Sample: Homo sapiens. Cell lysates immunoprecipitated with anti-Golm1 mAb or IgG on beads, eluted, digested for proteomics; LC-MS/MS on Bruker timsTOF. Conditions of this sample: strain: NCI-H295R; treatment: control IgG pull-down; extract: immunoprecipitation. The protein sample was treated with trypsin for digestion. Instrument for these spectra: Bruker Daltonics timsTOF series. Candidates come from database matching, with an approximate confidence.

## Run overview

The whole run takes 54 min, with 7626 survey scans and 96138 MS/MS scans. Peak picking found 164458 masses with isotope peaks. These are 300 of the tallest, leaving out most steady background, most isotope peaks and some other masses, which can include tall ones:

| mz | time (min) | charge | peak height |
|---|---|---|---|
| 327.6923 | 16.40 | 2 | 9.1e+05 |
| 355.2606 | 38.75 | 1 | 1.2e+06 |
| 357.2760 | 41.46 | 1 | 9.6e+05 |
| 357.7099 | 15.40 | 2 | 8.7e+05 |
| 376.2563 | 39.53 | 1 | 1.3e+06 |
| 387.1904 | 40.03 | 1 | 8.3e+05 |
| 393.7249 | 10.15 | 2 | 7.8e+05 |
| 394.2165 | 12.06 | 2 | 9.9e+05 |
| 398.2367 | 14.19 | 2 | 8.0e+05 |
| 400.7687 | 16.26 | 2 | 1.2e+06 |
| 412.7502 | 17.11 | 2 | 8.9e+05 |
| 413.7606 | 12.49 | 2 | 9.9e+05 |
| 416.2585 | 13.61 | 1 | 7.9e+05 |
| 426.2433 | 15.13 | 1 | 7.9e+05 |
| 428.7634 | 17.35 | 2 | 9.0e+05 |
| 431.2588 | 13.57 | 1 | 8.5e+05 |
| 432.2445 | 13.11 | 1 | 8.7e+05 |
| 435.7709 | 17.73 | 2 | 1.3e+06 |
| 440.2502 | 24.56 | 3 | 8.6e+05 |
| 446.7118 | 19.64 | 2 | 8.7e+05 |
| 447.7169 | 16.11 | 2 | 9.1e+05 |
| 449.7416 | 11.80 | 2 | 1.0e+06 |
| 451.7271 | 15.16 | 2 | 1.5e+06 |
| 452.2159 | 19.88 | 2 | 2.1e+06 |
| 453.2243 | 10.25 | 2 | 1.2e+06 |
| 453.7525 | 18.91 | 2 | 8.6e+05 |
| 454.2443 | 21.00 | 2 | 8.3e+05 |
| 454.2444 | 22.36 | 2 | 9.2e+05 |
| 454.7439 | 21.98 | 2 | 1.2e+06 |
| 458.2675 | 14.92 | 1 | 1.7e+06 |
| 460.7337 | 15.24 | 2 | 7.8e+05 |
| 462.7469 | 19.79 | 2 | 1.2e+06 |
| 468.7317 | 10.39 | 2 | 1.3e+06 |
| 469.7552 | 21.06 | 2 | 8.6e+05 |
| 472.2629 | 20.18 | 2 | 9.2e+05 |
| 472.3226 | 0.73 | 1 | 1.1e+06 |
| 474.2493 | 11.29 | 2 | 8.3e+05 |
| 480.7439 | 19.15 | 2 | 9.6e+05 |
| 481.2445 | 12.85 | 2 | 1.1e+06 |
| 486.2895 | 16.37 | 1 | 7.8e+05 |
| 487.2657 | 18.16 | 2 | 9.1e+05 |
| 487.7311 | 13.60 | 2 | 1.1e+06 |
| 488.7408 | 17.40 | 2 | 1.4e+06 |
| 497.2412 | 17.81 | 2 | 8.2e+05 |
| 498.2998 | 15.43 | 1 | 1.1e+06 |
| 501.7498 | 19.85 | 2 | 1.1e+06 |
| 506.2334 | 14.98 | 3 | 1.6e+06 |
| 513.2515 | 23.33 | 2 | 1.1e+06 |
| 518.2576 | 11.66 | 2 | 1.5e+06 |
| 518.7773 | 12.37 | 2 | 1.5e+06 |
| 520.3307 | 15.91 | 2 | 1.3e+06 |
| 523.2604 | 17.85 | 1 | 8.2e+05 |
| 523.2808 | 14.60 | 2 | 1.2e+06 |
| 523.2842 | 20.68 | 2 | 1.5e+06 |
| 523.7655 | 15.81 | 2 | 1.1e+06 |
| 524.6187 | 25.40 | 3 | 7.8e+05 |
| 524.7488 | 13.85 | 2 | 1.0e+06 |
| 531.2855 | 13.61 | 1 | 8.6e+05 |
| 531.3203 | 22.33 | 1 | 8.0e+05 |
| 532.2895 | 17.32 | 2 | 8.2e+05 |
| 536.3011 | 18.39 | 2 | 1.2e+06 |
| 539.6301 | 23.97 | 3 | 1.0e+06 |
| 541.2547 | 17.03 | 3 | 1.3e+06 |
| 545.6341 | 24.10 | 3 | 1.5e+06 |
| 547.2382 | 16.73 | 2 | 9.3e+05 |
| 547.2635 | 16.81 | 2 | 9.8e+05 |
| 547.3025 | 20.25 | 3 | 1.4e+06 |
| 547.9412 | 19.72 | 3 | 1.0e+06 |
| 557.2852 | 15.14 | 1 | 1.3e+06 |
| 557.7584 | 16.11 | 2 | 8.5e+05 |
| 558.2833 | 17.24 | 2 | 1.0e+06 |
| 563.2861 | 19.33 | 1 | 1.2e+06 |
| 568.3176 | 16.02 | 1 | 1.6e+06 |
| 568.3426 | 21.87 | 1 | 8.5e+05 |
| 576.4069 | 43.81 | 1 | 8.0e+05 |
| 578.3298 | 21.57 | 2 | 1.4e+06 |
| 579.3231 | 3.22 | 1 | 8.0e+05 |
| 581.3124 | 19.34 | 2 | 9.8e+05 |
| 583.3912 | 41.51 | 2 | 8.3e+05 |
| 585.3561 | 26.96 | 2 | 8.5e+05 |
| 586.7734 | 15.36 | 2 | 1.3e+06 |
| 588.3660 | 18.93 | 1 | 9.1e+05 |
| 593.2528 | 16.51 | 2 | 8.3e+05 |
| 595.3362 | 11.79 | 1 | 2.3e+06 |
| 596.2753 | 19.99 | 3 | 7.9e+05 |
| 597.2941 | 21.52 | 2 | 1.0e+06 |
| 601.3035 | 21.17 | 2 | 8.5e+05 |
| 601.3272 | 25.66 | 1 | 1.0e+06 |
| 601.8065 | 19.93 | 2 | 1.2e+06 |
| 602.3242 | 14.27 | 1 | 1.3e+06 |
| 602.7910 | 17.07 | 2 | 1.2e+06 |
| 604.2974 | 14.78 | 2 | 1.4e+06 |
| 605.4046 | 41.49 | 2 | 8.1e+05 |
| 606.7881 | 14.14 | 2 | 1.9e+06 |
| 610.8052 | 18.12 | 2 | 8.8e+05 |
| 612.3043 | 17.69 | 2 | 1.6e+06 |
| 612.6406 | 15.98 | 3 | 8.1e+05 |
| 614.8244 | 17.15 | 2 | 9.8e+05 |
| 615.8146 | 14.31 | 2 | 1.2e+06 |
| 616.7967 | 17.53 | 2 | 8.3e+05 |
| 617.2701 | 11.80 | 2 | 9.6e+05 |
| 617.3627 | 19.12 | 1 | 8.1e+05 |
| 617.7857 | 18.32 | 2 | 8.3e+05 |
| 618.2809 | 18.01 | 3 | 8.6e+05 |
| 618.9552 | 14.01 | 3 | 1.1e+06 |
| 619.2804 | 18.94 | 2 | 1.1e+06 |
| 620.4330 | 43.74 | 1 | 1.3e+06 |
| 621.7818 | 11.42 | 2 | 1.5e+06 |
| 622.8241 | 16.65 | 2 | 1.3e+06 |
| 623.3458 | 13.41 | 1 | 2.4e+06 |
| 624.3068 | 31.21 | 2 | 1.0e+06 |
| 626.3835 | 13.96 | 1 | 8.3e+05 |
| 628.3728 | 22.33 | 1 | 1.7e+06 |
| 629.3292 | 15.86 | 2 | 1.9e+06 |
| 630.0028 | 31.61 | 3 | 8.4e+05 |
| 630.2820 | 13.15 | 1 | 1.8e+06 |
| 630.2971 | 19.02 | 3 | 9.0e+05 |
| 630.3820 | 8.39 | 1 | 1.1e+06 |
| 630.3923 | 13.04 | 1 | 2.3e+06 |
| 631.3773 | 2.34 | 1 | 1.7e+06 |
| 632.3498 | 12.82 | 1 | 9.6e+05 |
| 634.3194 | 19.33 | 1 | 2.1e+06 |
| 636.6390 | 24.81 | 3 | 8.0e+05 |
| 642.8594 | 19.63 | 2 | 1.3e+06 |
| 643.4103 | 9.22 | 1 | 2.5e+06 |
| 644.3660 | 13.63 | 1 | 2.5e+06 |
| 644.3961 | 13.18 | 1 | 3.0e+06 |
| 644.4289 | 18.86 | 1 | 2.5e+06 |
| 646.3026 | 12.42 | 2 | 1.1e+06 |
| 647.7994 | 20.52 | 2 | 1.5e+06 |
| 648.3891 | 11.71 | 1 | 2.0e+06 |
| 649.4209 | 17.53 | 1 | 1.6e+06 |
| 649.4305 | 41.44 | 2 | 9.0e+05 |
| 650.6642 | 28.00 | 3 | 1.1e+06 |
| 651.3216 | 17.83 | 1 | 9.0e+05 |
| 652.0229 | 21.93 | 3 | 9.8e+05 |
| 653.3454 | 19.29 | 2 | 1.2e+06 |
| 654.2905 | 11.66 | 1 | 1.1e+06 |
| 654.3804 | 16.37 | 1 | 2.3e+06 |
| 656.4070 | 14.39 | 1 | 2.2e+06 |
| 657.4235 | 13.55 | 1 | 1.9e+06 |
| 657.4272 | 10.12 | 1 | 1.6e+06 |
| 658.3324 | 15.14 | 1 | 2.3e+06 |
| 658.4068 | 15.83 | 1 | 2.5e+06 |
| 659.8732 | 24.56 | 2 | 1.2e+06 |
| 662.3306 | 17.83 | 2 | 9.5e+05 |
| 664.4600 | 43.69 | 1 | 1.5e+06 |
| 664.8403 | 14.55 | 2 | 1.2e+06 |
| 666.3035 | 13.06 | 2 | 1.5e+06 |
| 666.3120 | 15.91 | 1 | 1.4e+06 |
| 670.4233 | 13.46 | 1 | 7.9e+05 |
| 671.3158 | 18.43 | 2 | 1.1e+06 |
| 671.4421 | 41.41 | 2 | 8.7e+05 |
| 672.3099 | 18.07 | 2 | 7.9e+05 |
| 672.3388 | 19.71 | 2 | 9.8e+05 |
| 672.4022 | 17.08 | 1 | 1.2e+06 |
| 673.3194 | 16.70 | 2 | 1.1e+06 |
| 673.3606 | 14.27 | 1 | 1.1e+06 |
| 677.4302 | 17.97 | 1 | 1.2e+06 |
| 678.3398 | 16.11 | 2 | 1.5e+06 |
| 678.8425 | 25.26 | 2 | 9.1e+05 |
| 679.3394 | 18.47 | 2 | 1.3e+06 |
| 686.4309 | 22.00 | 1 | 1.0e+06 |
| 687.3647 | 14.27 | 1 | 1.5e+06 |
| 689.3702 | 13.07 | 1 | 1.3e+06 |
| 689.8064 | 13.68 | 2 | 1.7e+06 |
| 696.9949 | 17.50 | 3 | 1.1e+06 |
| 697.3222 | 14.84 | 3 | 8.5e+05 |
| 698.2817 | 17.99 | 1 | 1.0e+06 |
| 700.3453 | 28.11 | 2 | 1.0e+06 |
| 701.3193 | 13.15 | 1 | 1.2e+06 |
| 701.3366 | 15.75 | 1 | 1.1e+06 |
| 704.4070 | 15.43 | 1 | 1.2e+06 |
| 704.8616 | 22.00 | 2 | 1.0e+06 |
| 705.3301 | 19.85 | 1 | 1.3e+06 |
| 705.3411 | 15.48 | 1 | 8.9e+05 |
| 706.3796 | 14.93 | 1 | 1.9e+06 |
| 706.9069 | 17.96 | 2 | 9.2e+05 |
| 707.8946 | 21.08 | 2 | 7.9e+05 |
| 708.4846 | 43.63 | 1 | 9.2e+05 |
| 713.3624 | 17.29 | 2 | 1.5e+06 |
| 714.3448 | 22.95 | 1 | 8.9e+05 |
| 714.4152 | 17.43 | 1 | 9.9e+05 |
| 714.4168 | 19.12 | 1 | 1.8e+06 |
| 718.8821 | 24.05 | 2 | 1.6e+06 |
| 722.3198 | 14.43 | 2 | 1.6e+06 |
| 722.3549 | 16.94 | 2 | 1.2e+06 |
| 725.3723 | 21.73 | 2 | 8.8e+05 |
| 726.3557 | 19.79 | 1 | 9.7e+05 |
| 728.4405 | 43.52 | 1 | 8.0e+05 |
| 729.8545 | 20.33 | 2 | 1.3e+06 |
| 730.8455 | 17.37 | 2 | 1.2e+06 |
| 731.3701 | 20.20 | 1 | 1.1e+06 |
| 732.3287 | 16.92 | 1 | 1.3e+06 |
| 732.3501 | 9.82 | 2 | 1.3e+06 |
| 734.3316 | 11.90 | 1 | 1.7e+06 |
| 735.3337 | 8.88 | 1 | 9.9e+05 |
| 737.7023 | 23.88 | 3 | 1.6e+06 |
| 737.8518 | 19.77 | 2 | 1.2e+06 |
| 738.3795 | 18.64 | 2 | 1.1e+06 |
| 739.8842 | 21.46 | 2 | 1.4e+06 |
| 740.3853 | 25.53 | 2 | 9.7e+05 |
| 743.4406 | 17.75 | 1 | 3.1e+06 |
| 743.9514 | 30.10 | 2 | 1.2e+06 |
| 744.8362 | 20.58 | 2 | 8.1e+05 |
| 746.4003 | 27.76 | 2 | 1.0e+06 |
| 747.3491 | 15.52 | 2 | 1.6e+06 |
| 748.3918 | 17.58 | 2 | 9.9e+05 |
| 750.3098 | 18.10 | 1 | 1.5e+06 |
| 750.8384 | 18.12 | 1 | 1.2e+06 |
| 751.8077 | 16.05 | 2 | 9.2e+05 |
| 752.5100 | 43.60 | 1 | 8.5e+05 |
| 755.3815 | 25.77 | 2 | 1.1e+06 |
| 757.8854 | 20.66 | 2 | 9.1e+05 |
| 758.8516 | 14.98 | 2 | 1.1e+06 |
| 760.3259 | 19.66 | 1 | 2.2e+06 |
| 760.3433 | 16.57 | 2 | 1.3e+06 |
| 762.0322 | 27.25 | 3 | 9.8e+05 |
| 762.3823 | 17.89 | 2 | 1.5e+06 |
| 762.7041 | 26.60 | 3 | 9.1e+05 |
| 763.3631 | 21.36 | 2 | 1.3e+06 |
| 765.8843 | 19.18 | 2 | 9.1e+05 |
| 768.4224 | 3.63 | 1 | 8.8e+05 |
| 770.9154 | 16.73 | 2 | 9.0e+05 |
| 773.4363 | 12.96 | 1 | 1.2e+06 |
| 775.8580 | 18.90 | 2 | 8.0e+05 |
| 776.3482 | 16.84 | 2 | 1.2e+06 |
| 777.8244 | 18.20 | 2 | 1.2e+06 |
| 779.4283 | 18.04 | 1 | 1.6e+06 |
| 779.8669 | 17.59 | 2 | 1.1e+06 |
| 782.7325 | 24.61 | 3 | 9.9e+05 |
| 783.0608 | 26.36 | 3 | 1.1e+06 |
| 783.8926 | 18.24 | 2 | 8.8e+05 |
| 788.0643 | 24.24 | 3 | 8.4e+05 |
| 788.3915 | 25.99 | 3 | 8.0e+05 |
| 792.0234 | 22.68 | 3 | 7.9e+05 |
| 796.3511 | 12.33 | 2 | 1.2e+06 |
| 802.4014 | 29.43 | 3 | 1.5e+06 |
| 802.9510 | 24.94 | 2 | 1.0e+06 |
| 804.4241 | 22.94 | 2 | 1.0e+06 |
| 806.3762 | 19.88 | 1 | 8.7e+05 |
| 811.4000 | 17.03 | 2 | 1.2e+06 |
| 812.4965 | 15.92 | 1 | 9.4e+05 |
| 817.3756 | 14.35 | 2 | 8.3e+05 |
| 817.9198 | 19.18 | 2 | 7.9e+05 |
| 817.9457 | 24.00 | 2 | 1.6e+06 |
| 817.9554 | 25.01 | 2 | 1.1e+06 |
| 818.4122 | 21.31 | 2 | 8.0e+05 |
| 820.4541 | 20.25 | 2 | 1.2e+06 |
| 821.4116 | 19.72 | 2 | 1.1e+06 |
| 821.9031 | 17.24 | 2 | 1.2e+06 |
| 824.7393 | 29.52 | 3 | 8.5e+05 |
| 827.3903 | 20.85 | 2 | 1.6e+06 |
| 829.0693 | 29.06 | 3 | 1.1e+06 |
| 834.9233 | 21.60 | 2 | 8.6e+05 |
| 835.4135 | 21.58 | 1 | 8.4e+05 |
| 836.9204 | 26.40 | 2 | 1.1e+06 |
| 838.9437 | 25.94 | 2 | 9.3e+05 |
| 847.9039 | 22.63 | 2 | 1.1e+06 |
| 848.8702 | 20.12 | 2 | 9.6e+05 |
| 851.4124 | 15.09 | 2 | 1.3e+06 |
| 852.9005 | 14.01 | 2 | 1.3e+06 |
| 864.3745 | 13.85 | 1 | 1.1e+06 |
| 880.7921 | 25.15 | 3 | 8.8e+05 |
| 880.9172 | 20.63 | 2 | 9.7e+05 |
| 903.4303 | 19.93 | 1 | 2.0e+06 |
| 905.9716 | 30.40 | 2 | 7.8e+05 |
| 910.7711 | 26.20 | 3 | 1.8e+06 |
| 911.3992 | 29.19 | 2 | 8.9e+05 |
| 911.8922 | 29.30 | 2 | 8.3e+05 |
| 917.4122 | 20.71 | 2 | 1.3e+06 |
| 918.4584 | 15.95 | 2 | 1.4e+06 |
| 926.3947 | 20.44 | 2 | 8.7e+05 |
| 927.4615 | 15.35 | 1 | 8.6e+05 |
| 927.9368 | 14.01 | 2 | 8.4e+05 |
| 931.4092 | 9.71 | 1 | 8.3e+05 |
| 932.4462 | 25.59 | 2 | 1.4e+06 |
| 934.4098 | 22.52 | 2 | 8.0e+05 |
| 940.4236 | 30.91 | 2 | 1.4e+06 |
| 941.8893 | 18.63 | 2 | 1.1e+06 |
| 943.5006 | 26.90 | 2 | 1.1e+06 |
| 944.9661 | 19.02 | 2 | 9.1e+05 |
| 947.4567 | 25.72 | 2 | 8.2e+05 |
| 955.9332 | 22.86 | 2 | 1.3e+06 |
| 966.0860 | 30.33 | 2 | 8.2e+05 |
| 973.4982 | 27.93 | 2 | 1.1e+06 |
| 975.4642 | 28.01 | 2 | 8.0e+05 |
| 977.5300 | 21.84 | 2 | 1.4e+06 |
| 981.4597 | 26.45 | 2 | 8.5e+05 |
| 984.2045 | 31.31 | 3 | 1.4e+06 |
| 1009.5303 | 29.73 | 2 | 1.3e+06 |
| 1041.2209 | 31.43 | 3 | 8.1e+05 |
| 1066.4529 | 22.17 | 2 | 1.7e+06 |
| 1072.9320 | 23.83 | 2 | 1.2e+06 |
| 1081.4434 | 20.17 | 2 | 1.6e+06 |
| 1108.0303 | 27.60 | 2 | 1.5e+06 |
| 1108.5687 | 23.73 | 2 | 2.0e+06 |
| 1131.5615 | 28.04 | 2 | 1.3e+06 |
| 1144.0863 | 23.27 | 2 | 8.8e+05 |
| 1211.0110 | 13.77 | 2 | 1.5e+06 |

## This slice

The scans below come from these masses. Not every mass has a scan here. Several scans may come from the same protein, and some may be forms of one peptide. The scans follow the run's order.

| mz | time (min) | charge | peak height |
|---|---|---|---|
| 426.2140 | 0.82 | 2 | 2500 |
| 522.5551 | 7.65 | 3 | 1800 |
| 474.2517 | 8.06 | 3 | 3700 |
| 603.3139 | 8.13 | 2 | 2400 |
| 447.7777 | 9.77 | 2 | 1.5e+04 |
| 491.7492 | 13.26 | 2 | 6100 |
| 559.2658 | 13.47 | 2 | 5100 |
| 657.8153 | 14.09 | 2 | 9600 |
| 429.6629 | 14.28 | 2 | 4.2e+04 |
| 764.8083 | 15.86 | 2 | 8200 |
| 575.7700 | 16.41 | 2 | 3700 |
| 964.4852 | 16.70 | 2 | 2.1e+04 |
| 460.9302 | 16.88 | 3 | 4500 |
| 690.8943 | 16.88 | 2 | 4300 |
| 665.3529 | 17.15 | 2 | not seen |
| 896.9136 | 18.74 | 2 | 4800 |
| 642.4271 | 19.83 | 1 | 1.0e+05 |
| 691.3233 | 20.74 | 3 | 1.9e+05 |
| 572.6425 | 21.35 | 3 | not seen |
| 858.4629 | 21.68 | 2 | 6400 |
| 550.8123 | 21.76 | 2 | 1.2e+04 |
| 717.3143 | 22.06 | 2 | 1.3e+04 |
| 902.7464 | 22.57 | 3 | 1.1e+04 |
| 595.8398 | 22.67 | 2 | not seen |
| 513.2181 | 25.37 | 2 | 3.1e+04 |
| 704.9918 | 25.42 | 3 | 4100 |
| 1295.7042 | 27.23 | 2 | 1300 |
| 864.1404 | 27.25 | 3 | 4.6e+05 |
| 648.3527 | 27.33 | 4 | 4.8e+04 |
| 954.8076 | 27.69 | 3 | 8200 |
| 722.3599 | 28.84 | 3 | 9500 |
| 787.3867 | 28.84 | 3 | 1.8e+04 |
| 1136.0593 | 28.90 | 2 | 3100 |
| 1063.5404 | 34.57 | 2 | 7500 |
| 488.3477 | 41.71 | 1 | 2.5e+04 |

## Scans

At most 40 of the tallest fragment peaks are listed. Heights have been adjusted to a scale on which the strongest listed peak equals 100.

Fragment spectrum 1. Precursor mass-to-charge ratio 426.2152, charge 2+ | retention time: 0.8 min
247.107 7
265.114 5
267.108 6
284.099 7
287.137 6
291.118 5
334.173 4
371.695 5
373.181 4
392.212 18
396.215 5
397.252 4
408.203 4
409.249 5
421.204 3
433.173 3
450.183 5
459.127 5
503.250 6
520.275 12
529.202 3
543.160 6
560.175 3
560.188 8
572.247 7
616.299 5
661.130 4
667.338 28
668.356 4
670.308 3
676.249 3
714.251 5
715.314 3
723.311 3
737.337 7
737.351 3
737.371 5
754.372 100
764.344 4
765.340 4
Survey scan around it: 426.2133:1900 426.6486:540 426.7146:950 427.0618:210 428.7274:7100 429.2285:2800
ID: PSFQSSAK (98%)
From: GAS2-like protein 3 (GAS2L3, Q86XJ1)
Identified fragments:
ion	m/z
y7	754.37
y6	667.34
y4	392.21
y5	520.28
y5-17	503.25
y6(2+)	334.17
y7-17	737.35

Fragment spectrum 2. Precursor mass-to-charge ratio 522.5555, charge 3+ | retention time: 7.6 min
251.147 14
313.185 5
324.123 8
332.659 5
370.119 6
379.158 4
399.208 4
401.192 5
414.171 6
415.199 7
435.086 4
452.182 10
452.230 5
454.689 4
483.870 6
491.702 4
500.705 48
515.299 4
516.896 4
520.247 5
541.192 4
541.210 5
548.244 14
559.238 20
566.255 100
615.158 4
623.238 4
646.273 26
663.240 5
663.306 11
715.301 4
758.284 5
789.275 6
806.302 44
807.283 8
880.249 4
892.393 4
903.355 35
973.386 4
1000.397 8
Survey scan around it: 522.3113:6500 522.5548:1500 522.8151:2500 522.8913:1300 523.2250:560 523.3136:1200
ID: HIAEDPPC[Carbamidomethyl]SC[Carbamidomethyl]SHR (99%)
From: GAS2-like protein 3 (GAS2L3, Q86XJ1)
Identified fragments:
ion	m/z
b5	566.26
y8(2+)	500.71
y6	806.30
y7	903.36
y5	646.27
y4	559.24
b2	251.15
b5-18	548.24
b6	663.31
y7(2+)	452.18
y8	1000.40
y6-17	789.28
y3	399.21
y8-18(2+)	491.70

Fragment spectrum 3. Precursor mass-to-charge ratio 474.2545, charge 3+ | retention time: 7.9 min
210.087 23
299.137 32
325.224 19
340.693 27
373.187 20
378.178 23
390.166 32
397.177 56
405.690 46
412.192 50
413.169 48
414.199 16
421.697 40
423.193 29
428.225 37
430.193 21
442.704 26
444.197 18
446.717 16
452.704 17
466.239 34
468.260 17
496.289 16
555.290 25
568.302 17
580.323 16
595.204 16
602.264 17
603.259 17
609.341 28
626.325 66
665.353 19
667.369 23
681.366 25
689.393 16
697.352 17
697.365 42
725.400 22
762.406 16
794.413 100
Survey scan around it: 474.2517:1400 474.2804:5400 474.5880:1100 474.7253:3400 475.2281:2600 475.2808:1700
ID: SKLPNSPAASSHPK (90%)
From: GAS2-like protein 3 (GAS2L3, Q86XJ1)
Identified fragments:
ion	m/z
y8	794.41
y6	626.33
y7	697.37
internal PNS	299.14
b6-18	609.34
y5	555.29
y13(2+)	667.37
y4	468.26
internal PAASS	414.20

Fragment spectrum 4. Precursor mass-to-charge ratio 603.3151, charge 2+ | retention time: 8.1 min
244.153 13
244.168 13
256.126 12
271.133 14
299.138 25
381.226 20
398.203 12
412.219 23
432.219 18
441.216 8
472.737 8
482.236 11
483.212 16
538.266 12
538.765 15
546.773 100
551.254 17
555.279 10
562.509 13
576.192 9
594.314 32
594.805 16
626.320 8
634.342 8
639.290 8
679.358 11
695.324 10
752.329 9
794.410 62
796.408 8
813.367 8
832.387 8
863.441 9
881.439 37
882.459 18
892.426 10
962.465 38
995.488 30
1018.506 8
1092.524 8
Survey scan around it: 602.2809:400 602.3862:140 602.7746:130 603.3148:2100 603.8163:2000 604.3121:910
Relative to scan 3, this peptide measures about 215.13 Da lighter. Shared peaks include that scan's y5, y6 and y8.
ID: LPNSPAASSHPK (99%)
From: GAS2-like protein 3 (GAS2L3, Q86XJ1)
Identified fragments:
ion	m/z
y11(2+)	546.77
y8	794.41
b10	962.47
y9	881.44
precursor-18(2+)	594.31
y10	995.49
b4	412.22
y3	381.23
y9-18(2+)	432.22
internal PAASSH	551.25
precursor-17(2+)	594.81
y2	244.17
internal SPA	256.13
y5-17	538.27
y7-18	679.36
y5	555.28
y9-18	863.44
y6	626.32
y11	1092.52
b10-18(2+)	472.74

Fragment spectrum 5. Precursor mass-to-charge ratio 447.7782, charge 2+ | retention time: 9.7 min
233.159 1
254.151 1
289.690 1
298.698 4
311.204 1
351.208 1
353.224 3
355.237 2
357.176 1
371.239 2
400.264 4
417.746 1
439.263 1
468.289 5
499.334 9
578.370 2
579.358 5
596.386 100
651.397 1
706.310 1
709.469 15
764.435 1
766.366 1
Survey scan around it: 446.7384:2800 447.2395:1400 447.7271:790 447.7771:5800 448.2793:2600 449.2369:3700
ID: ANIPVRPK (99%)
From: GAS2-like protein 3 (GAS2L3, Q86XJ1)
Identified fragments:
ion	m/z
y5	596.39
y6	709.47
y4	499.33
y5-17	579.36
y3	400.26
y5(2+)	298.70
y6(2+)	355.24
precursor-17(2+)	439.26
b6	651.40

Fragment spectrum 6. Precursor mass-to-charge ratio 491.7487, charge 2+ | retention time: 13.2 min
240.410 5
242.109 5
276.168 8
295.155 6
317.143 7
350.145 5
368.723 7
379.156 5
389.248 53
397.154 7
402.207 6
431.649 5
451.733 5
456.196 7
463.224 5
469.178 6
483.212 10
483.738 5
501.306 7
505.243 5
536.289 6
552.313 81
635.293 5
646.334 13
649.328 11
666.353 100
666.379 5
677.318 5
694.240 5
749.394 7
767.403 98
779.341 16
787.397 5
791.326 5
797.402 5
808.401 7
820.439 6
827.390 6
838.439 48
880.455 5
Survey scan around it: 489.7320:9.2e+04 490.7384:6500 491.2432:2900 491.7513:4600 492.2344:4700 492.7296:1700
ID: GSATNYITR (99%)
From: Pescadillo homolog (PES1, O00541)
Identified fragments:
ion	m/z
y5	666.35
y6	767.40
y4	552.31
y3	389.25
y7	838.44
y5-17	649.33
y2	276.17
b4	317.14
y6-18	749.39
y7-18	820.44

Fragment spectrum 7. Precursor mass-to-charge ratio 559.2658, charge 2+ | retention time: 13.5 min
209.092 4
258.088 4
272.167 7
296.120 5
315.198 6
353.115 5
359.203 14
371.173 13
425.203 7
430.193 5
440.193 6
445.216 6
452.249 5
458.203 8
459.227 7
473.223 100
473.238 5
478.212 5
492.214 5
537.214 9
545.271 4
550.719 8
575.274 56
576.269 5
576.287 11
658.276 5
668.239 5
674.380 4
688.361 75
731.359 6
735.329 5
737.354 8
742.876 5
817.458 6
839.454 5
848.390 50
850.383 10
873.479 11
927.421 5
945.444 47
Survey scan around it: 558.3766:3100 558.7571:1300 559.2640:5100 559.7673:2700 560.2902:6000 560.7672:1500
ID: TAPC[Carbamidomethyl]ISESPR (99%)
From: GAS2-like protein 3 (GAS2L3, Q86XJ1)
Identified fragments:
ion	m/z
y8(2+)	473.22
y6	688.36
y5	575.27
y7	848.39
y8	945.44
y3	359.20
internal PC[Carbamidomethyl]I	371.17
internal PC[Carbamidomethyl]IS	458.20
internal PC[Carbamidomethyl]	258.09

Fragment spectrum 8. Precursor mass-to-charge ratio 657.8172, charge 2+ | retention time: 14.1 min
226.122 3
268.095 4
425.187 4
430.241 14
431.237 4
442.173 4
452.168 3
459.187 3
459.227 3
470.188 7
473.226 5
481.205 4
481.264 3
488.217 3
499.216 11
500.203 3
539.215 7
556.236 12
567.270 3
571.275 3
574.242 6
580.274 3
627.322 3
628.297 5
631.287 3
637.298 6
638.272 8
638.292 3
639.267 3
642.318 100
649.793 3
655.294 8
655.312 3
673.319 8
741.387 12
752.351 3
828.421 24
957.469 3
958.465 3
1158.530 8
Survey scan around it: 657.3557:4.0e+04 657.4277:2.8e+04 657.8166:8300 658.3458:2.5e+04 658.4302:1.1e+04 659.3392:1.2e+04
ID: GVSNESVPDSPAR (99%)
From: GAS2-like protein 3 (GAS2L3, Q86XJ1)
Identified fragments:
ion	m/z
y6	642.32
y8	828.42
y4	430.24
y7	741.39
b6-18	556.24
y11	1158.53
b7	673.32
b5-17	470.19
b6	574.24
b7-18	655.31
b8-18	752.35
y9 iso1	958.47
y9	957.47
b3-18	226.12

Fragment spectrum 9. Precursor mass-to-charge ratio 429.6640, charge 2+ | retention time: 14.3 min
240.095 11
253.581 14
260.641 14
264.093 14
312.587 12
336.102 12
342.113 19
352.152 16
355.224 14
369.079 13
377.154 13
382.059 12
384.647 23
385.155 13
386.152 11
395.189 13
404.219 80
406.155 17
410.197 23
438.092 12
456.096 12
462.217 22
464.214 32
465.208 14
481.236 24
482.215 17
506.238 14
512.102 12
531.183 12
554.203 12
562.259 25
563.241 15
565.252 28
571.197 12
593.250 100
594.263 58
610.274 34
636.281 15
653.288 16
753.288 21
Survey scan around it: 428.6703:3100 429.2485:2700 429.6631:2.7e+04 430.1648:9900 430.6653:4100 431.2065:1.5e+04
ID: no reliable match

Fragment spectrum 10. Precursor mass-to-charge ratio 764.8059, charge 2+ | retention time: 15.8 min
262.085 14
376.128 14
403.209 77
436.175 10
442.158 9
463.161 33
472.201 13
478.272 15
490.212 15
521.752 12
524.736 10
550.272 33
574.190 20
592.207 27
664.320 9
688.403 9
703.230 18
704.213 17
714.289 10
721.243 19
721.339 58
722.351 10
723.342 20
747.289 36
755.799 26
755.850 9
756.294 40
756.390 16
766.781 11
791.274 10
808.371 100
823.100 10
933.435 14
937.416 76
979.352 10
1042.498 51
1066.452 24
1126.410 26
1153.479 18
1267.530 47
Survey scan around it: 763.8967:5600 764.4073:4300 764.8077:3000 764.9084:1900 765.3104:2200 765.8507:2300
ID: TC[Carbamidomethyl]NSEESGNFPMR (99%)
From: GAS2-like protein 3 (GAS2L3, Q86XJ1)
Identified fragments:
ion	m/z
y7	808.37
y3	403.21
y8	937.42
y6	721.34
y11	1267.53
precursor-17(2+)	756.29
y4	550.27
b4	463.16
b5	592.21
precursor-18(2+)	755.80
b10	1126.41
y9	1066.45
b5-18	574.19
b6	721.24
y10	1153.48
b6-18	703.23
b6-17	704.21
internal NFPM	490.21
b3	376.13
b2	262.09
y12(2+)	714.29
y9-18(2+)	524.74
b9	979.35
y5	664.32

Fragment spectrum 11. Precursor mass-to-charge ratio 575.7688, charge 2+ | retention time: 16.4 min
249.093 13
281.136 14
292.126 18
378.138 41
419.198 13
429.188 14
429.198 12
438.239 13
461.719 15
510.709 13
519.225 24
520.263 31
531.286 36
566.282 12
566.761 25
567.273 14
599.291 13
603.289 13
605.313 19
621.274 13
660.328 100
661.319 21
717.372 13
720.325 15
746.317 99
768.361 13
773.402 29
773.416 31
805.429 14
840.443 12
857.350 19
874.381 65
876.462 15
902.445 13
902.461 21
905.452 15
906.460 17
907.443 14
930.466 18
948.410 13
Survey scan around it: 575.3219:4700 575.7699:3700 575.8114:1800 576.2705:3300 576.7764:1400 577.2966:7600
ID: Q[Ammonia-loss]HEIEELNR (90%)
From: A-kinase anchor protein 9 (AKAP9, Q99996)
Identified fragments:
ion	m/z
y5	660.33
b3	378.14
y4	531.29
y8(2+)	520.26
y6	773.42
y7	902.46
precursor-17(2+)	567.27

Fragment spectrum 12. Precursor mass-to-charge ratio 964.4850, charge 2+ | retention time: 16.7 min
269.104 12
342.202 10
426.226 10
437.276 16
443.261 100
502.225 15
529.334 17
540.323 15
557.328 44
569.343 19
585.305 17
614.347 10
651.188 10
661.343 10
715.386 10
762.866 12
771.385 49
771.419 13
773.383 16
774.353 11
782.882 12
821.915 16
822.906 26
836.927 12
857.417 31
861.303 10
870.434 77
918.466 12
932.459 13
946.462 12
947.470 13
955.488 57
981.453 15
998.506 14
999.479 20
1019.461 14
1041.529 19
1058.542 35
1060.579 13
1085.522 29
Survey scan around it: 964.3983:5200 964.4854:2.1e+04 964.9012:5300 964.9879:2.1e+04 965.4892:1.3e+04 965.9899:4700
ID: TIATGLGTQSQPSDGAPQAK (99%)
From: GAS2-like protein 3 (GAS2L3, Q86XJ1)
Identified fragments:
ion	m/z
y4	443.26
y9	870.43
precursor-18(2+)	955.49
y16(2+)	771.39
b6	557.33
b11	1058.54
y18(2+)	857.42
y11	1085.52
b11-17	1041.53
a6	529.33
y8	773.38
y17(2+)	821.92
y10-17	981.45
y10	998.51
y16-17(2+)	762.87
b7	614.35
b8	715.39

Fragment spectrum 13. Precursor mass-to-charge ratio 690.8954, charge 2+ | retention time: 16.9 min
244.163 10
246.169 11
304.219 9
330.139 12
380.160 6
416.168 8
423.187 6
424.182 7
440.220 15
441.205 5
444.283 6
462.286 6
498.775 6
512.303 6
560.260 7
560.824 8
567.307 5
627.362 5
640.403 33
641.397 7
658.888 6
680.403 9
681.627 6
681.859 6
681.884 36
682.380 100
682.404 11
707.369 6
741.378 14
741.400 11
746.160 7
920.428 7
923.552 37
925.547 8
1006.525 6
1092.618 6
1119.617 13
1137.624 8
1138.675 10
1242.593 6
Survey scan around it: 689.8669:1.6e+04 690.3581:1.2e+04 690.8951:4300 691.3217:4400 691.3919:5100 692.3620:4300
ID: QNSKPSVPVSIPK (99%)
From: GAS2-like protein 3 (GAS2L3, Q86XJ1)
Identified fragments:
ion	m/z
precursor-17(2+)	682.38
y9	923.55
precursor-18(2+)	681.88
y6	640.40
b4-18	440.22
b11-18	1119.62
b3	330.14
b7	741.40
y2	244.16
y11	1138.68
b11	1137.62
y9(2+)	462.29
y4	444.28
b10-18	1006.53
b4-17	441.21

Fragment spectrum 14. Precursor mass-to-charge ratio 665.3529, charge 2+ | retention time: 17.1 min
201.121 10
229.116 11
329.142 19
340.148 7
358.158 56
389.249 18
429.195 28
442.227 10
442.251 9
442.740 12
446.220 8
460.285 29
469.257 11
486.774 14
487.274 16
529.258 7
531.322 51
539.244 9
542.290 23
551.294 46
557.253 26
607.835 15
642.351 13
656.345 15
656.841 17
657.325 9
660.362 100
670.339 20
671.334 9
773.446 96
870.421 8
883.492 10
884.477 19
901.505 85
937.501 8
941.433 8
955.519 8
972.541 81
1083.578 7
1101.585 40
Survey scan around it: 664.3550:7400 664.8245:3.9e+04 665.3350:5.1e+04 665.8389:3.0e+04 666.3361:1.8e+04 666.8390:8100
ID: EVEAQLEEVRK (99%)
From: Protein FAM184B (FAM184B, Q9ULE4)
Identified fragments:
ion	m/z
y5	660.36
y6	773.45
y7	901.51
y8	972.54
b3	358.16
y4	531.32
y9(2+)	551.29
y9	1101.59
b4	429.20
b5	557.25
y9-18(2+)	542.29
b6	670.34
y7-17	884.48
internal EAQ	329.14
precursor-17(2+)	656.84
y8(2+) iso1	487.27
precursor-18(2+)	656.35
y8(2+)	486.77
y5-18	642.35
y7-17(2+)	442.74
b2	229.12
internal EAQL	442.23
y7-18	883.49
a2	201.12
b5-18	539.24
y7-18(2+)	442.25
y8-17	955.52
b3-18	340.15
a5	529.26
y9-18	1083.58

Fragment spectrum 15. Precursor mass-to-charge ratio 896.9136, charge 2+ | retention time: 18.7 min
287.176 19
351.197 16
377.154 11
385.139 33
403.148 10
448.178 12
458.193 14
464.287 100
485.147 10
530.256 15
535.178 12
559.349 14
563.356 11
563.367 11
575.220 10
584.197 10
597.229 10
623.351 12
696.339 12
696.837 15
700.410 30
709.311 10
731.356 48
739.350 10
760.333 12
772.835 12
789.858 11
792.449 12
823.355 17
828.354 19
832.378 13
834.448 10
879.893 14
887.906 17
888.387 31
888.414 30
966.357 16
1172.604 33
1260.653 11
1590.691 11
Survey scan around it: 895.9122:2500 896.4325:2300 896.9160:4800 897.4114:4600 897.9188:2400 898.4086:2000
ID: ESDAMSTQDQHVLFGK (99%)
From: A-kinase anchor protein 9 (AKAP9, Q99996)
Identified fragments:
ion	m/z
y4	464.29
y13(2+)	731.36
b4-18	385.14
y10	1172.60
precursor-17(2+)	888.39
precursor-18(2+) iso1	888.41
y6	700.41
precursor-18(2+)	887.91
y3	351.20
y15(2+)	832.38
y5	563.36
b4	403.15

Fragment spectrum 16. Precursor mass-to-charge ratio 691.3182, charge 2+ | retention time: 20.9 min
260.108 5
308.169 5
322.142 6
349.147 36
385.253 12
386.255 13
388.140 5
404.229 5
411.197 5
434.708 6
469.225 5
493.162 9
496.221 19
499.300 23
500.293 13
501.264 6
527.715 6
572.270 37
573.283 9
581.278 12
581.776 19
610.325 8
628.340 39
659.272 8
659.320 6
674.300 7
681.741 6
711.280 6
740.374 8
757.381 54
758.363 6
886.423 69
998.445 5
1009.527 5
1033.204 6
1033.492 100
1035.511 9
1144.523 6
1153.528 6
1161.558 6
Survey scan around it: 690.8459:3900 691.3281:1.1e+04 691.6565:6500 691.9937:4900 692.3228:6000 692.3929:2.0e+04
ID: GYQFEEENPLR (99%)
From: Peroxisomal targeting signal 1 receptor (PEX5, P50542)
Identified fragments:
ion	m/z
y8	1033.49
y7	886.42
y6	757.38
y5	628.34
y9-18(2+)	572.27
b3	349.15
y4	499.30
b4	496.22
y9(2+)	581.28
y3	385.25
y5-18	610.33
y9	1161.56
y7-18(2+)	434.71
y9-17	1144.52

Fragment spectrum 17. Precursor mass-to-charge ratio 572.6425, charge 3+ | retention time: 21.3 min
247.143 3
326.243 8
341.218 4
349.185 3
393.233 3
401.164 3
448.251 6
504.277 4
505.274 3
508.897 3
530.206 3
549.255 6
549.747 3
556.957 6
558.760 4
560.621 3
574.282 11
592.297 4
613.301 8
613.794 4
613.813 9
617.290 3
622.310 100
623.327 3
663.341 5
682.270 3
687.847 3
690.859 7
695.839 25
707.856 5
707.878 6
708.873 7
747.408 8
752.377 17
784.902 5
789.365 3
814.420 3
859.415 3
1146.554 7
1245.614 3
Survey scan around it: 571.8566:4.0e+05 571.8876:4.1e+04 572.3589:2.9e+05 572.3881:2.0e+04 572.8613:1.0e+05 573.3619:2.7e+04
ID: VILFPPSSEELKDNK (90%)
Identified fragments:
ion	m/z
y11(2+)	622.31
y12(2+)	695.84
y13(2+)	752.38
b3	326.24
y11-18(2+)	613.30
y10	1146.55
y11-17(2+)	613.79
y4	504.28
internal PSSEE	530.21
internal PSSE	401.16

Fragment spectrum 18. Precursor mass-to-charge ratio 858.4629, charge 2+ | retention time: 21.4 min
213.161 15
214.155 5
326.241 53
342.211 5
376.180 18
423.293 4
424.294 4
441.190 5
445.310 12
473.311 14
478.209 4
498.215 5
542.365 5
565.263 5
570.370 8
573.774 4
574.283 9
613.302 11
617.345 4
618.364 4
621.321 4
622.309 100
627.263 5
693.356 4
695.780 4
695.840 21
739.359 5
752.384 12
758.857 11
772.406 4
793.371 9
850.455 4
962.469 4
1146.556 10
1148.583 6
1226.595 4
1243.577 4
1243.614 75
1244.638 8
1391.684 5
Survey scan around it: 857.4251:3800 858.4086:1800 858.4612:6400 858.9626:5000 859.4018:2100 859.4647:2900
The same neutral mass as scan 17, at another charge and at about the same time. Shared peaks include that scan's b3, y10, y11(2+), y12(2+) and y13(2+).
ID: VILFPPSSEELKDNK (90%)
Identified fragments:
ion	m/z
y11(2+)	622.31
y11	1243.61
b3	326.24
y12(2+)	695.84
y3	376.18
b2	213.16
b4	473.31
y13(2+)	752.38
y11-18(2+)	613.30
y10	1146.56
b5	570.37
internal PPSSE	498.22
a5	542.37
internal PPSSEE	627.26
y10-17(2+)	565.26
y10(2+)	573.77
y8	962.47
y11-17	1226.60

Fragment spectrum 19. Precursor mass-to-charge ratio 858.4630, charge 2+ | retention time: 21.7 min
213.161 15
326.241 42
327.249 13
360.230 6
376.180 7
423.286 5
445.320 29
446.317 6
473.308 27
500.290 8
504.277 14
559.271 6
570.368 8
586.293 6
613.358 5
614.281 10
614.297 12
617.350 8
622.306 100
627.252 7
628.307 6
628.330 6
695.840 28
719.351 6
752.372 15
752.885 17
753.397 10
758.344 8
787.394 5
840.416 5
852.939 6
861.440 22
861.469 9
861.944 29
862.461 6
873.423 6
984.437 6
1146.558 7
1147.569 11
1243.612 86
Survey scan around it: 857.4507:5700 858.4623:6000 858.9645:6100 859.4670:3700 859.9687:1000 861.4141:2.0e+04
Same precursor as scan 18 and at about the same time. Shared peaks include scan 18's b4, b5, y3, y10, y11, y11(2+), y12(2+) and y13(2+).
ID: VILFPPSSEELKDNK (99%)
Identified fragments:
ion	m/z
y11(2+)	622.31
y11	1243.61
b3	326.24
y12(2+)	695.84
b4	473.31
b2	213.16
y13(2+)	752.37
y4	504.28
y5	617.35
b5	570.37
y3	376.18
y10	1146.56

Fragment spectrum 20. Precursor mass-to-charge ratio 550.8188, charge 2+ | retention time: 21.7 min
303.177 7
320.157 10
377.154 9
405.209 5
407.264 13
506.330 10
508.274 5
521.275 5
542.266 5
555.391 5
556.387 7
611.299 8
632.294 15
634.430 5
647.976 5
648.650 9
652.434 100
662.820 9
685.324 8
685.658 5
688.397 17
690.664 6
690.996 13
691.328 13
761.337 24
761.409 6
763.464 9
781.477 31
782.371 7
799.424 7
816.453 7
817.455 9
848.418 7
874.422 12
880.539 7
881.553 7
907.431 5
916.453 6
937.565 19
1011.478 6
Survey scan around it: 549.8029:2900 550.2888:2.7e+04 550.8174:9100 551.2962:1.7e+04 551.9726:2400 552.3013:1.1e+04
ID: YGVEPPVLVK (99%)
From: GAS2-like protein 3 (GAS2L3, Q86XJ1)
Identified fragments:
ion	m/z
y6	652.43
y7	781.48
y9	937.57
internal PPVL	407.26
internal PPVLV	506.33
b3	320.16
y7-18	763.46
y8	880.54
Probable co-eluting peptide: LQQHIQELEAHLEAEEGAR (4+, m/z 551.03): y3 303.18, y6 632.29, y7 761.34, y8 874.42, y9 1011.48

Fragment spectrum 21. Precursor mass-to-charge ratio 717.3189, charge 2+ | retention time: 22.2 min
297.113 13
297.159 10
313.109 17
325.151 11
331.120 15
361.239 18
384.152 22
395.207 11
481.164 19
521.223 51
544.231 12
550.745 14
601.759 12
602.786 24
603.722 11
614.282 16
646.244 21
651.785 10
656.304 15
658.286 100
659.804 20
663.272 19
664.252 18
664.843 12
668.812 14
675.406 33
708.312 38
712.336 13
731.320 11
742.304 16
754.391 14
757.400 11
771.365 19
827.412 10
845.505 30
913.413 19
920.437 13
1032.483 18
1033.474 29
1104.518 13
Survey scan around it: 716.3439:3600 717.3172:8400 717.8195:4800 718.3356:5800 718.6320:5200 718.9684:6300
ID: DNTANFLHWC[Carbamidomethyl]R (99%)
From: GAS2-like protein 3 (GAS2L3, Q86XJ1)
Identified fragments:
ion	m/z
y4	658.29
y3	521.22
precursor-18(2+)	708.31
y9(2+)	602.79
b4-18	384.15
b6-17	646.24
y10(2+)	659.80
b6	663.27
y5	771.37
b8	913.41
y7	1032.48
b3-18	313.11
b3	331.12

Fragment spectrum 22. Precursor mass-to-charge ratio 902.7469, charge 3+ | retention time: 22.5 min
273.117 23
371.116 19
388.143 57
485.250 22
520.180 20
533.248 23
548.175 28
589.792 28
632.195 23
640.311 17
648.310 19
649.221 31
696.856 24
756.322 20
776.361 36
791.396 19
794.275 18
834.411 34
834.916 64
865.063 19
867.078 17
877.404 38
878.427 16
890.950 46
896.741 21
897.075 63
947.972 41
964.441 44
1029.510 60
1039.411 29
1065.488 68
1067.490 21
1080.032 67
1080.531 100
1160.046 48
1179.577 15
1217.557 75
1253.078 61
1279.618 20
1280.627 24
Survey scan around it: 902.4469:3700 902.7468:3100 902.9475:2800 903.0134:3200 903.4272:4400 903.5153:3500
ID: NSADC[Carbamidomethyl]TYNLSSTLTLTSTQYNSHK (99%)
Identified fragments:
ion	m/z
y19(2+) iso1	1080.53
y21(2+)	1217.56
y9	1065.49
y19(2+)	1080.03
y15(2+) iso1	834.92
precursor-17(3+)	897.08
y22(2+)	1253.08
y18(2+)	1029.51
b4	388.14
y20(2+)	1160.05
y16(2+)	890.95
y8	964.44
y17(2+)	947.97
y7	877.40
y6	776.36
y15(2+)	834.41
b6	649.22
b9	1039.41
b5	548.18
y10(2+)	589.79
y11 iso1	1280.63
y12(2+)	696.86
b6-17	632.20
b3	273.12
y9(2+)	533.25
y4	485.25
precursor-18(3+)	896.74
a5	520.18
y11	1279.62
y5	648.31
b4-17	371.12
b7-18	794.28
y11(2+)	640.31

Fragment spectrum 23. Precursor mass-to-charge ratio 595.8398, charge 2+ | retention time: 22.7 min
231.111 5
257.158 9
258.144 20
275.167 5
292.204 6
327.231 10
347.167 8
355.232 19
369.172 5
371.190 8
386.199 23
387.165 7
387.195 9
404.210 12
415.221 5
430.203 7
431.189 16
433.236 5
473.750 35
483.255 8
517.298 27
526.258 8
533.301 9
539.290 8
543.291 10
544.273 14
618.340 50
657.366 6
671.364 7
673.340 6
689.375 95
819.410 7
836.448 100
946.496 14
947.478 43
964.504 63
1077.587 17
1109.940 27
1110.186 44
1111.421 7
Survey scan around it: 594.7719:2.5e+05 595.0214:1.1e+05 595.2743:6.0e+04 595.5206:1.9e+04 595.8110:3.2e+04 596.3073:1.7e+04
ID: ILQFATLEQK (99%)
From: GAS2-like protein 3 (GAS2L3, Q86XJ1)
Identified fragments:
ion	m/z
y7	836.45
y6	689.38
y8	964.50
y5	618.34
y8-17	947.48
y8-18(2+)	473.75
y4	517.30
y3-18	386.20
y2-17	258.14
b3	355.23
y9	1077.59
y8-18	946.50
y3	404.21
a3	327.23
y2-18	257.16
y9(2+)	539.29
internal QFA	347.17
internal LEQ	371.19
y6-18	671.36
y7-17	819.41
b6-17	657.37
y2	275.17

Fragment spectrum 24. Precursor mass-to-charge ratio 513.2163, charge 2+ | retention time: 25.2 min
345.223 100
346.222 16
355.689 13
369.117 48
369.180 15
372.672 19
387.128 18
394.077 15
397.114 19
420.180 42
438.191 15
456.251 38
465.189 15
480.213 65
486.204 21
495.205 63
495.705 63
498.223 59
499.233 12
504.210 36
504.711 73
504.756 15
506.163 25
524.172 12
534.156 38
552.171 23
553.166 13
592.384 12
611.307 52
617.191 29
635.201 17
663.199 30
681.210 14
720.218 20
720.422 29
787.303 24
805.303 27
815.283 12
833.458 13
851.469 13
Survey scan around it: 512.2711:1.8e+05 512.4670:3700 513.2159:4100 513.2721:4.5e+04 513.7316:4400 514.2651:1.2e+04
ID: EFDC[Carbamidomethyl]EGLR (65%) / none of these (35%)
From: Ubiquitin-conjugating enzyme E2 variant 3 (UEVLD, Q8IX04), if the peptide is right
Identified fragments:
ion	m/z
y3	345.22
precursor-17(2+)	504.71
b4-18	534.16
y4-18	456.25
precursor-18(2+)	504.21
b5-18	663.20
b4	552.17
b6-18	720.22
b5	681.21

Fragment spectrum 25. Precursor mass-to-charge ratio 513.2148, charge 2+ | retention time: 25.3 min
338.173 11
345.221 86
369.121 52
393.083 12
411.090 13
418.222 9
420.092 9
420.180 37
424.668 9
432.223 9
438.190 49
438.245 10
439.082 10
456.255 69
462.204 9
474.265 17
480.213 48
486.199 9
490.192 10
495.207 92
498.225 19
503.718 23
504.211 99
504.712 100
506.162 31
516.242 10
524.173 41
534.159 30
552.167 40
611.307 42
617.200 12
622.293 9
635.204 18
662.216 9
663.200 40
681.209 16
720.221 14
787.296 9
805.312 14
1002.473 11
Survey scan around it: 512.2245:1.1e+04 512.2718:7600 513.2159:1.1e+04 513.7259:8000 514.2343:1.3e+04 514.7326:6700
ID: EFDC[Carbamidomethyl]EGLR (60%) / none of these (40%)
From: Ubiquitin-conjugating enzyme E2 variant 3 (UEVLD, Q8IX04), if the peptide is right
Identified fragments:
ion	m/z
precursor-17(2+)	504.71
precursor-18(2+)	504.21
y3	345.22
y4-18	456.26
b4	552.17
b5-18	663.20
b4-18	534.16
y4	474.27
b5	681.21
b6-18	720.22

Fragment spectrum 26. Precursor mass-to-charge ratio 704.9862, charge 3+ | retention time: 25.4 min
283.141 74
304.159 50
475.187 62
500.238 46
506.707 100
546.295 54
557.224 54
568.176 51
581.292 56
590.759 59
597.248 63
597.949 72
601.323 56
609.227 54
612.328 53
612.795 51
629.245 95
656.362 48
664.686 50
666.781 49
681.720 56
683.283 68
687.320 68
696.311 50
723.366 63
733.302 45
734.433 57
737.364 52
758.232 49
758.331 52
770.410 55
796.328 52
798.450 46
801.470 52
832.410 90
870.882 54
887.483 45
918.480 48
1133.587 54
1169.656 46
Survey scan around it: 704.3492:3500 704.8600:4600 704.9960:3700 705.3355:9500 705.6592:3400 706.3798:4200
ID: none found

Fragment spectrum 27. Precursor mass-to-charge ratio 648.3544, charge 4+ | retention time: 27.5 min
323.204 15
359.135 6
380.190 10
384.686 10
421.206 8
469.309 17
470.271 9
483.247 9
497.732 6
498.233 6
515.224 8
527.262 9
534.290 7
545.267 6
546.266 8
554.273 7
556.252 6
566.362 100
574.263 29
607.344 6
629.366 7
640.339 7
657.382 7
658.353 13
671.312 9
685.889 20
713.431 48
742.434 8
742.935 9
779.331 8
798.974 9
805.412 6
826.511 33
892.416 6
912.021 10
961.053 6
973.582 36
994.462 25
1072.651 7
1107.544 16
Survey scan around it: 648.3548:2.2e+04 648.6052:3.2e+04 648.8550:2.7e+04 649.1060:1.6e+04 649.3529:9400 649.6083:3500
ID: SKPTC[Carbamidomethyl]PPPELLGGPSVFIFPPKPK (99%)
Identified fragments:
ion	m/z
y5	566.36
y6	713.43
y8	973.58
y7	826.51
b5	574.26
b9	994.46
y13(2+)	685.89
y4	469.31
b10	1107.54
internal PPK	323.20
b7(2+)	384.69
y17(2+)	912.02
y14(2+) iso1	742.94
b6	671.31
y15(2+)	798.97
internal FPPK	470.27
internal PPPE	421.21
y14(2+)	742.43
a5	546.27
b10(2+)	554.27
y9	1072.65
y12(2+)	657.38
internal PPPEL	534.29
b9(2+) iso1	498.23
b9(2+)	497.73
internal PTC[Carbamidomethyl]	359.14
b10-18(2+)	545.27
b5-18	556.25
internal PPELLG	607.34

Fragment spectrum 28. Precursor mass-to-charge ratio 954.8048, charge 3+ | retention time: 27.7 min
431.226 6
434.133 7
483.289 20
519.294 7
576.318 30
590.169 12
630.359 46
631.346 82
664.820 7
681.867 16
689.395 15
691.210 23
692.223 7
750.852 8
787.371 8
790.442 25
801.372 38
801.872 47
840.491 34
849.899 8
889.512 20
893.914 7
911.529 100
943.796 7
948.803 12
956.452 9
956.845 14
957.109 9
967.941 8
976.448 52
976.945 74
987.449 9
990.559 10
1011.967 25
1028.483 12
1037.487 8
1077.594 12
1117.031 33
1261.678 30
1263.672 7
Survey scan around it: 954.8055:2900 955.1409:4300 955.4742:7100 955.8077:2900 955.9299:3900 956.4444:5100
ID: KAPSVFPLAPC[Carbamidomethyl]C[Carbamidomethyl]GDTPSSTVTLGC[Carbamidomethyl]LVK (99%)
Identified fragments:
ion	m/z
b9	911.53
y12(2+)	631.35
y18(2+) iso1	976.95
y18(2+)	976.45
b15(2+) iso1	801.87
b6	630.36
b15(2+)	801.37
b8	840.49
y21(2+)	1117.03
y12	1261.68
y5	576.32
y7	790.44
y19(2+)	1011.97
internal PC[Carbamidomethyl]C[Carbamidomethyl]GDT	691.21
y8	889.51
b5	483.29
y13(2+)	681.87
y6	689.40
b20-17(2+)	1028.48
y10	1077.59
internal PC[Carbamidomethyl]C[Carbamidomethyl]GD	590.17
precursor-18(3+)	948.80
y9	990.56
b19(2+)	987.45
b14(2+)	750.85
b16(2+)	849.90
y18-17(2+)	967.94
b12(2+)	664.82
internal C[Carbamidomethyl]GDT	434.13
y4	519.29
internal PSVF	431.23

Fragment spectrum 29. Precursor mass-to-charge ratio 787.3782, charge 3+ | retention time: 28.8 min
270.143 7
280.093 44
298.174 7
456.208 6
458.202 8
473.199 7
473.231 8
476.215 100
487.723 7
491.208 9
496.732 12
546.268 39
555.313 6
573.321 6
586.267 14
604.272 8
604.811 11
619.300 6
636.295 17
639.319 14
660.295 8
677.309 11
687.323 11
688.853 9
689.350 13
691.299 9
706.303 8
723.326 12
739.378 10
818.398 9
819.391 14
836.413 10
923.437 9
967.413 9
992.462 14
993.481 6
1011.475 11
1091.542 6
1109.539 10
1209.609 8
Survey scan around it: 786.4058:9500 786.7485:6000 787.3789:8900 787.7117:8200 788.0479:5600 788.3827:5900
ID: QSSGLYSLSSVVSVTSSSQPVTC[Carbamidomethyl] (90%)
Identified fragments:
ion	m/z
y4	476.22
y2	280.09
b6	636.30
b10-18	992.46
y5-18	586.27
b8-17	819.39
b7	723.33
b8	836.41
b11	1109.54
y6	691.30
b8-18	818.40
b9	923.44
b7-17	706.30
b5	473.23
y5	604.27
y4-18	458.20
internal PVT	298.17
b5-17	456.21
b11-18	1091.54

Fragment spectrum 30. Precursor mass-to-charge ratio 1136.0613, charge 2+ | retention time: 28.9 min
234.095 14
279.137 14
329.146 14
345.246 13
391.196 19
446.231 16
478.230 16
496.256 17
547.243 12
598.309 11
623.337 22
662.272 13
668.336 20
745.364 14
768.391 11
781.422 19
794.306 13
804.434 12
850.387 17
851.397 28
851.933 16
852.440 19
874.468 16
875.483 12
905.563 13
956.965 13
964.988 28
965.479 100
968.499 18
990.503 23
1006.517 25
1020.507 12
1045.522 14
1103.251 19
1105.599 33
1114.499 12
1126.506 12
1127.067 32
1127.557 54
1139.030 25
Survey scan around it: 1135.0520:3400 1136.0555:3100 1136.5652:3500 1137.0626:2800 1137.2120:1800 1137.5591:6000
ID: YQVSSN[Deamidated]GIQSTPLNLATYWK (85%) / none of these (15%)
From: F-BAR domain only protein 2 (FCHO2, Q0JRZ9)
Identified fragments:
ion	m/z
precursor-17(2+)	1127.56
y9	1105.60
precursor-18(2+)	1127.07
y18(2+)	990.50
y5	668.34
y6	781.42
b3	391.20
y3	496.26
b8	850.39
b4	478.23
y19-18(2+)	1045.52
b6-18	662.27
b5-18	547.24

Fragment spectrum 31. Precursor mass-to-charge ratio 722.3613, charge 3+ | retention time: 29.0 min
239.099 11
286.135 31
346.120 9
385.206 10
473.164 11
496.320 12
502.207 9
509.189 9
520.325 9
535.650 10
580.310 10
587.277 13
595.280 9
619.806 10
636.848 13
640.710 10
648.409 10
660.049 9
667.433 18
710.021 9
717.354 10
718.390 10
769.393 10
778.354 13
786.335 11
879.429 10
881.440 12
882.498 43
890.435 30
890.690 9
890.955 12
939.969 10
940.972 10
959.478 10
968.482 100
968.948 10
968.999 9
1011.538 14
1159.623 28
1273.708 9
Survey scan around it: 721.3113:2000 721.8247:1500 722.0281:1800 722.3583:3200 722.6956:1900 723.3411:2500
ID: DIGVDETYLFESEGLVLHK at M+1 (90%)
From: GAS2-like protein 3 (GAS2L3, Q86XJ1)
Identified fragments:
ion	m/z
y17(2+)	968.48
y8	882.50
b3	286.14
y15(2+)	890.44
y9	1011.54
y4	496.32
y17-18(2+)	959.48
y16(2+)	939.97
b4	385.21
internal DET	346.12

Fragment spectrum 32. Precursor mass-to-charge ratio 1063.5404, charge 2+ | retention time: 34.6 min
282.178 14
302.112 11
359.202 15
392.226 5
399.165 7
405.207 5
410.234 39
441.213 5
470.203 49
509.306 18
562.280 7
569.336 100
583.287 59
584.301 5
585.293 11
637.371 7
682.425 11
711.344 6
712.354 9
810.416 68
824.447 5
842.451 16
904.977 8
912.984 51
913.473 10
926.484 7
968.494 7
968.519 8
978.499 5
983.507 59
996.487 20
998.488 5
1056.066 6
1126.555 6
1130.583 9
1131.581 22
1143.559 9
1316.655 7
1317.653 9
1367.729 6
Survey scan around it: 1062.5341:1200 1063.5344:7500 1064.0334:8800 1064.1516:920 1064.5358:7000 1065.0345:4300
ID: [Acetyl]-MQPAIQVWFGEDLPLSPR (99%)
From: GAS2-like protein 3 (GAS2L3, Q86XJ1)
Identified fragments:
ion	m/z
y5	569.34
b7	810.42
b5	583.29
y9	983.51
y16(2+)	912.98
b4	470.20
internal QPAI	410.23
b8	996.49
internal PAIQV	509.31
y3	359.20
internal PAI	282.18
b2	302.11
y6	682.43
y11 iso1	1317.65
b9	1143.56
y10	1130.58
y8	926.48
y17-17(2+)	968.49
y11	1316.66
b3	399.17
b6	711.34

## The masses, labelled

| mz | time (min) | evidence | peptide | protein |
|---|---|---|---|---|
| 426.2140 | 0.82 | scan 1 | PSFQSSAK | GAS2L3 |
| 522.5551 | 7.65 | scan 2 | HIAEDPPC[Carbamidomethyl]SC[Carbamidomethyl]SHR | GAS2L3 |
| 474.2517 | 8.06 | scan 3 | SKLPNSPAASSHPK | GAS2L3 |
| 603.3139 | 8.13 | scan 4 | LPNSPAASSHPK | GAS2L3 |
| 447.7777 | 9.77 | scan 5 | ANIPVRPK | GAS2L3 |
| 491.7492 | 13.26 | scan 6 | GSATNYITR | PES1 |
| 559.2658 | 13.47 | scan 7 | TAPC[Carbamidomethyl]ISESPR | GAS2L3 |
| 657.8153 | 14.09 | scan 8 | GVSNESVPDSPAR | GAS2L3 |
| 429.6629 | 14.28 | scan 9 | unlabelled | - |
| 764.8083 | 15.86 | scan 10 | TC[Carbamidomethyl]NSEESGNFPMR | GAS2L3 |
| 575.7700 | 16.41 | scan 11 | Q[Ammonia-loss]HEIEELNR | AKAP9 |
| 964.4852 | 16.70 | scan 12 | TIATGLGTQSQPSDGAPQAK | GAS2L3 |
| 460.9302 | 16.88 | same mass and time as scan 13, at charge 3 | QNSKPSVPVSIPK | GAS2L3 |
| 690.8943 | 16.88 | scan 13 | QNSKPSVPVSIPK | GAS2L3 |
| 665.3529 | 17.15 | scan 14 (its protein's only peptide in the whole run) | EVEAQLEEVRK | FAM184B (rests on one peptide) |
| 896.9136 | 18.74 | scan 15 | ESDAMSTQDQHVLFGK | AKAP9 |
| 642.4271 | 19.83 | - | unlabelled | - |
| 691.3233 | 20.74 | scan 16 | GYQFEEENPLR | PEX5 |
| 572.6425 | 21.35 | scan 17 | VILFPPSSEELKDNK | - |
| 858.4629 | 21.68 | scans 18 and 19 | VILFPPSSEELKDNK | - |
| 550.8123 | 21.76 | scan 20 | YGVEPPVLVK | GAS2L3 |
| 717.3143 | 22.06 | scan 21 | DNTANFLHWC[Carbamidomethyl]R | GAS2L3 |
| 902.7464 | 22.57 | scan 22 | NSADC[Carbamidomethyl]TYNLSSTLTLTSTQYNSHK | - |
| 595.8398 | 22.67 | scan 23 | ILQFATLEQK | GAS2L3 |
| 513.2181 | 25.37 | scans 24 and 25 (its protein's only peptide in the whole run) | EFDC[Carbamidomethyl]EGLR (uncertain) | UEVLD, if the peptide is right (rests on one peptide) |
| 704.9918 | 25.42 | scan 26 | unlabelled | - |
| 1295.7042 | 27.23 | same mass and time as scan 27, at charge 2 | SKPTC[Carbamidomethyl]PPPELLGGPSVFIFPPKPK | - |
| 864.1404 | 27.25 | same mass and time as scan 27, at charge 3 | SKPTC[Carbamidomethyl]PPPELLGGPSVFIFPPKPK | - |
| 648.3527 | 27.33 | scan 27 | SKPTC[Carbamidomethyl]PPPELLGGPSVFIFPPKPK | - |
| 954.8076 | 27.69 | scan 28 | KAPSVFPLAPC[Carbamidomethyl]C[Carbamidomethyl]GDTPSSTVTLGC[Carbamidomethyl]LVK | - |
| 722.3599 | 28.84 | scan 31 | DIGVDETYLFESEGLVLHK at M+1 | GAS2L3 |
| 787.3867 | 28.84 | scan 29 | QSSGLYSLSSVVSVTSSSQPVTC[Carbamidomethyl] | - |
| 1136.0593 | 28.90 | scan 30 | YQVSSN[Deamidated]GIQSTPLNLATYWK | FCHO2 |
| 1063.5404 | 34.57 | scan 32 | [Acetyl]-MQPAIQVWFGEDLPLSPR | GAS2L3 |
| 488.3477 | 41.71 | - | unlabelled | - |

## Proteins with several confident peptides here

- Scans 1, 2, 3, 4, 5, 7, 8, 10, 12, 13, 20, 21, 23, 31 and 32: 15 peptides of GAS2-like protein 3 (GAS2L3, Q86XJ1). These scans cover residues 1-18, 94-106, 123-152, 171-180, 219-231, 282-291, 298-310, 329-341, 371-384, 424-433, 505-520 and 528-547 of its 694 residues.
- Scans 11 and 15: 2 peptides of A-kinase anchor protein 9 (AKAP9, Q99996). These scans cover residues 168-176 and 2267-2282 of its 3907 residues.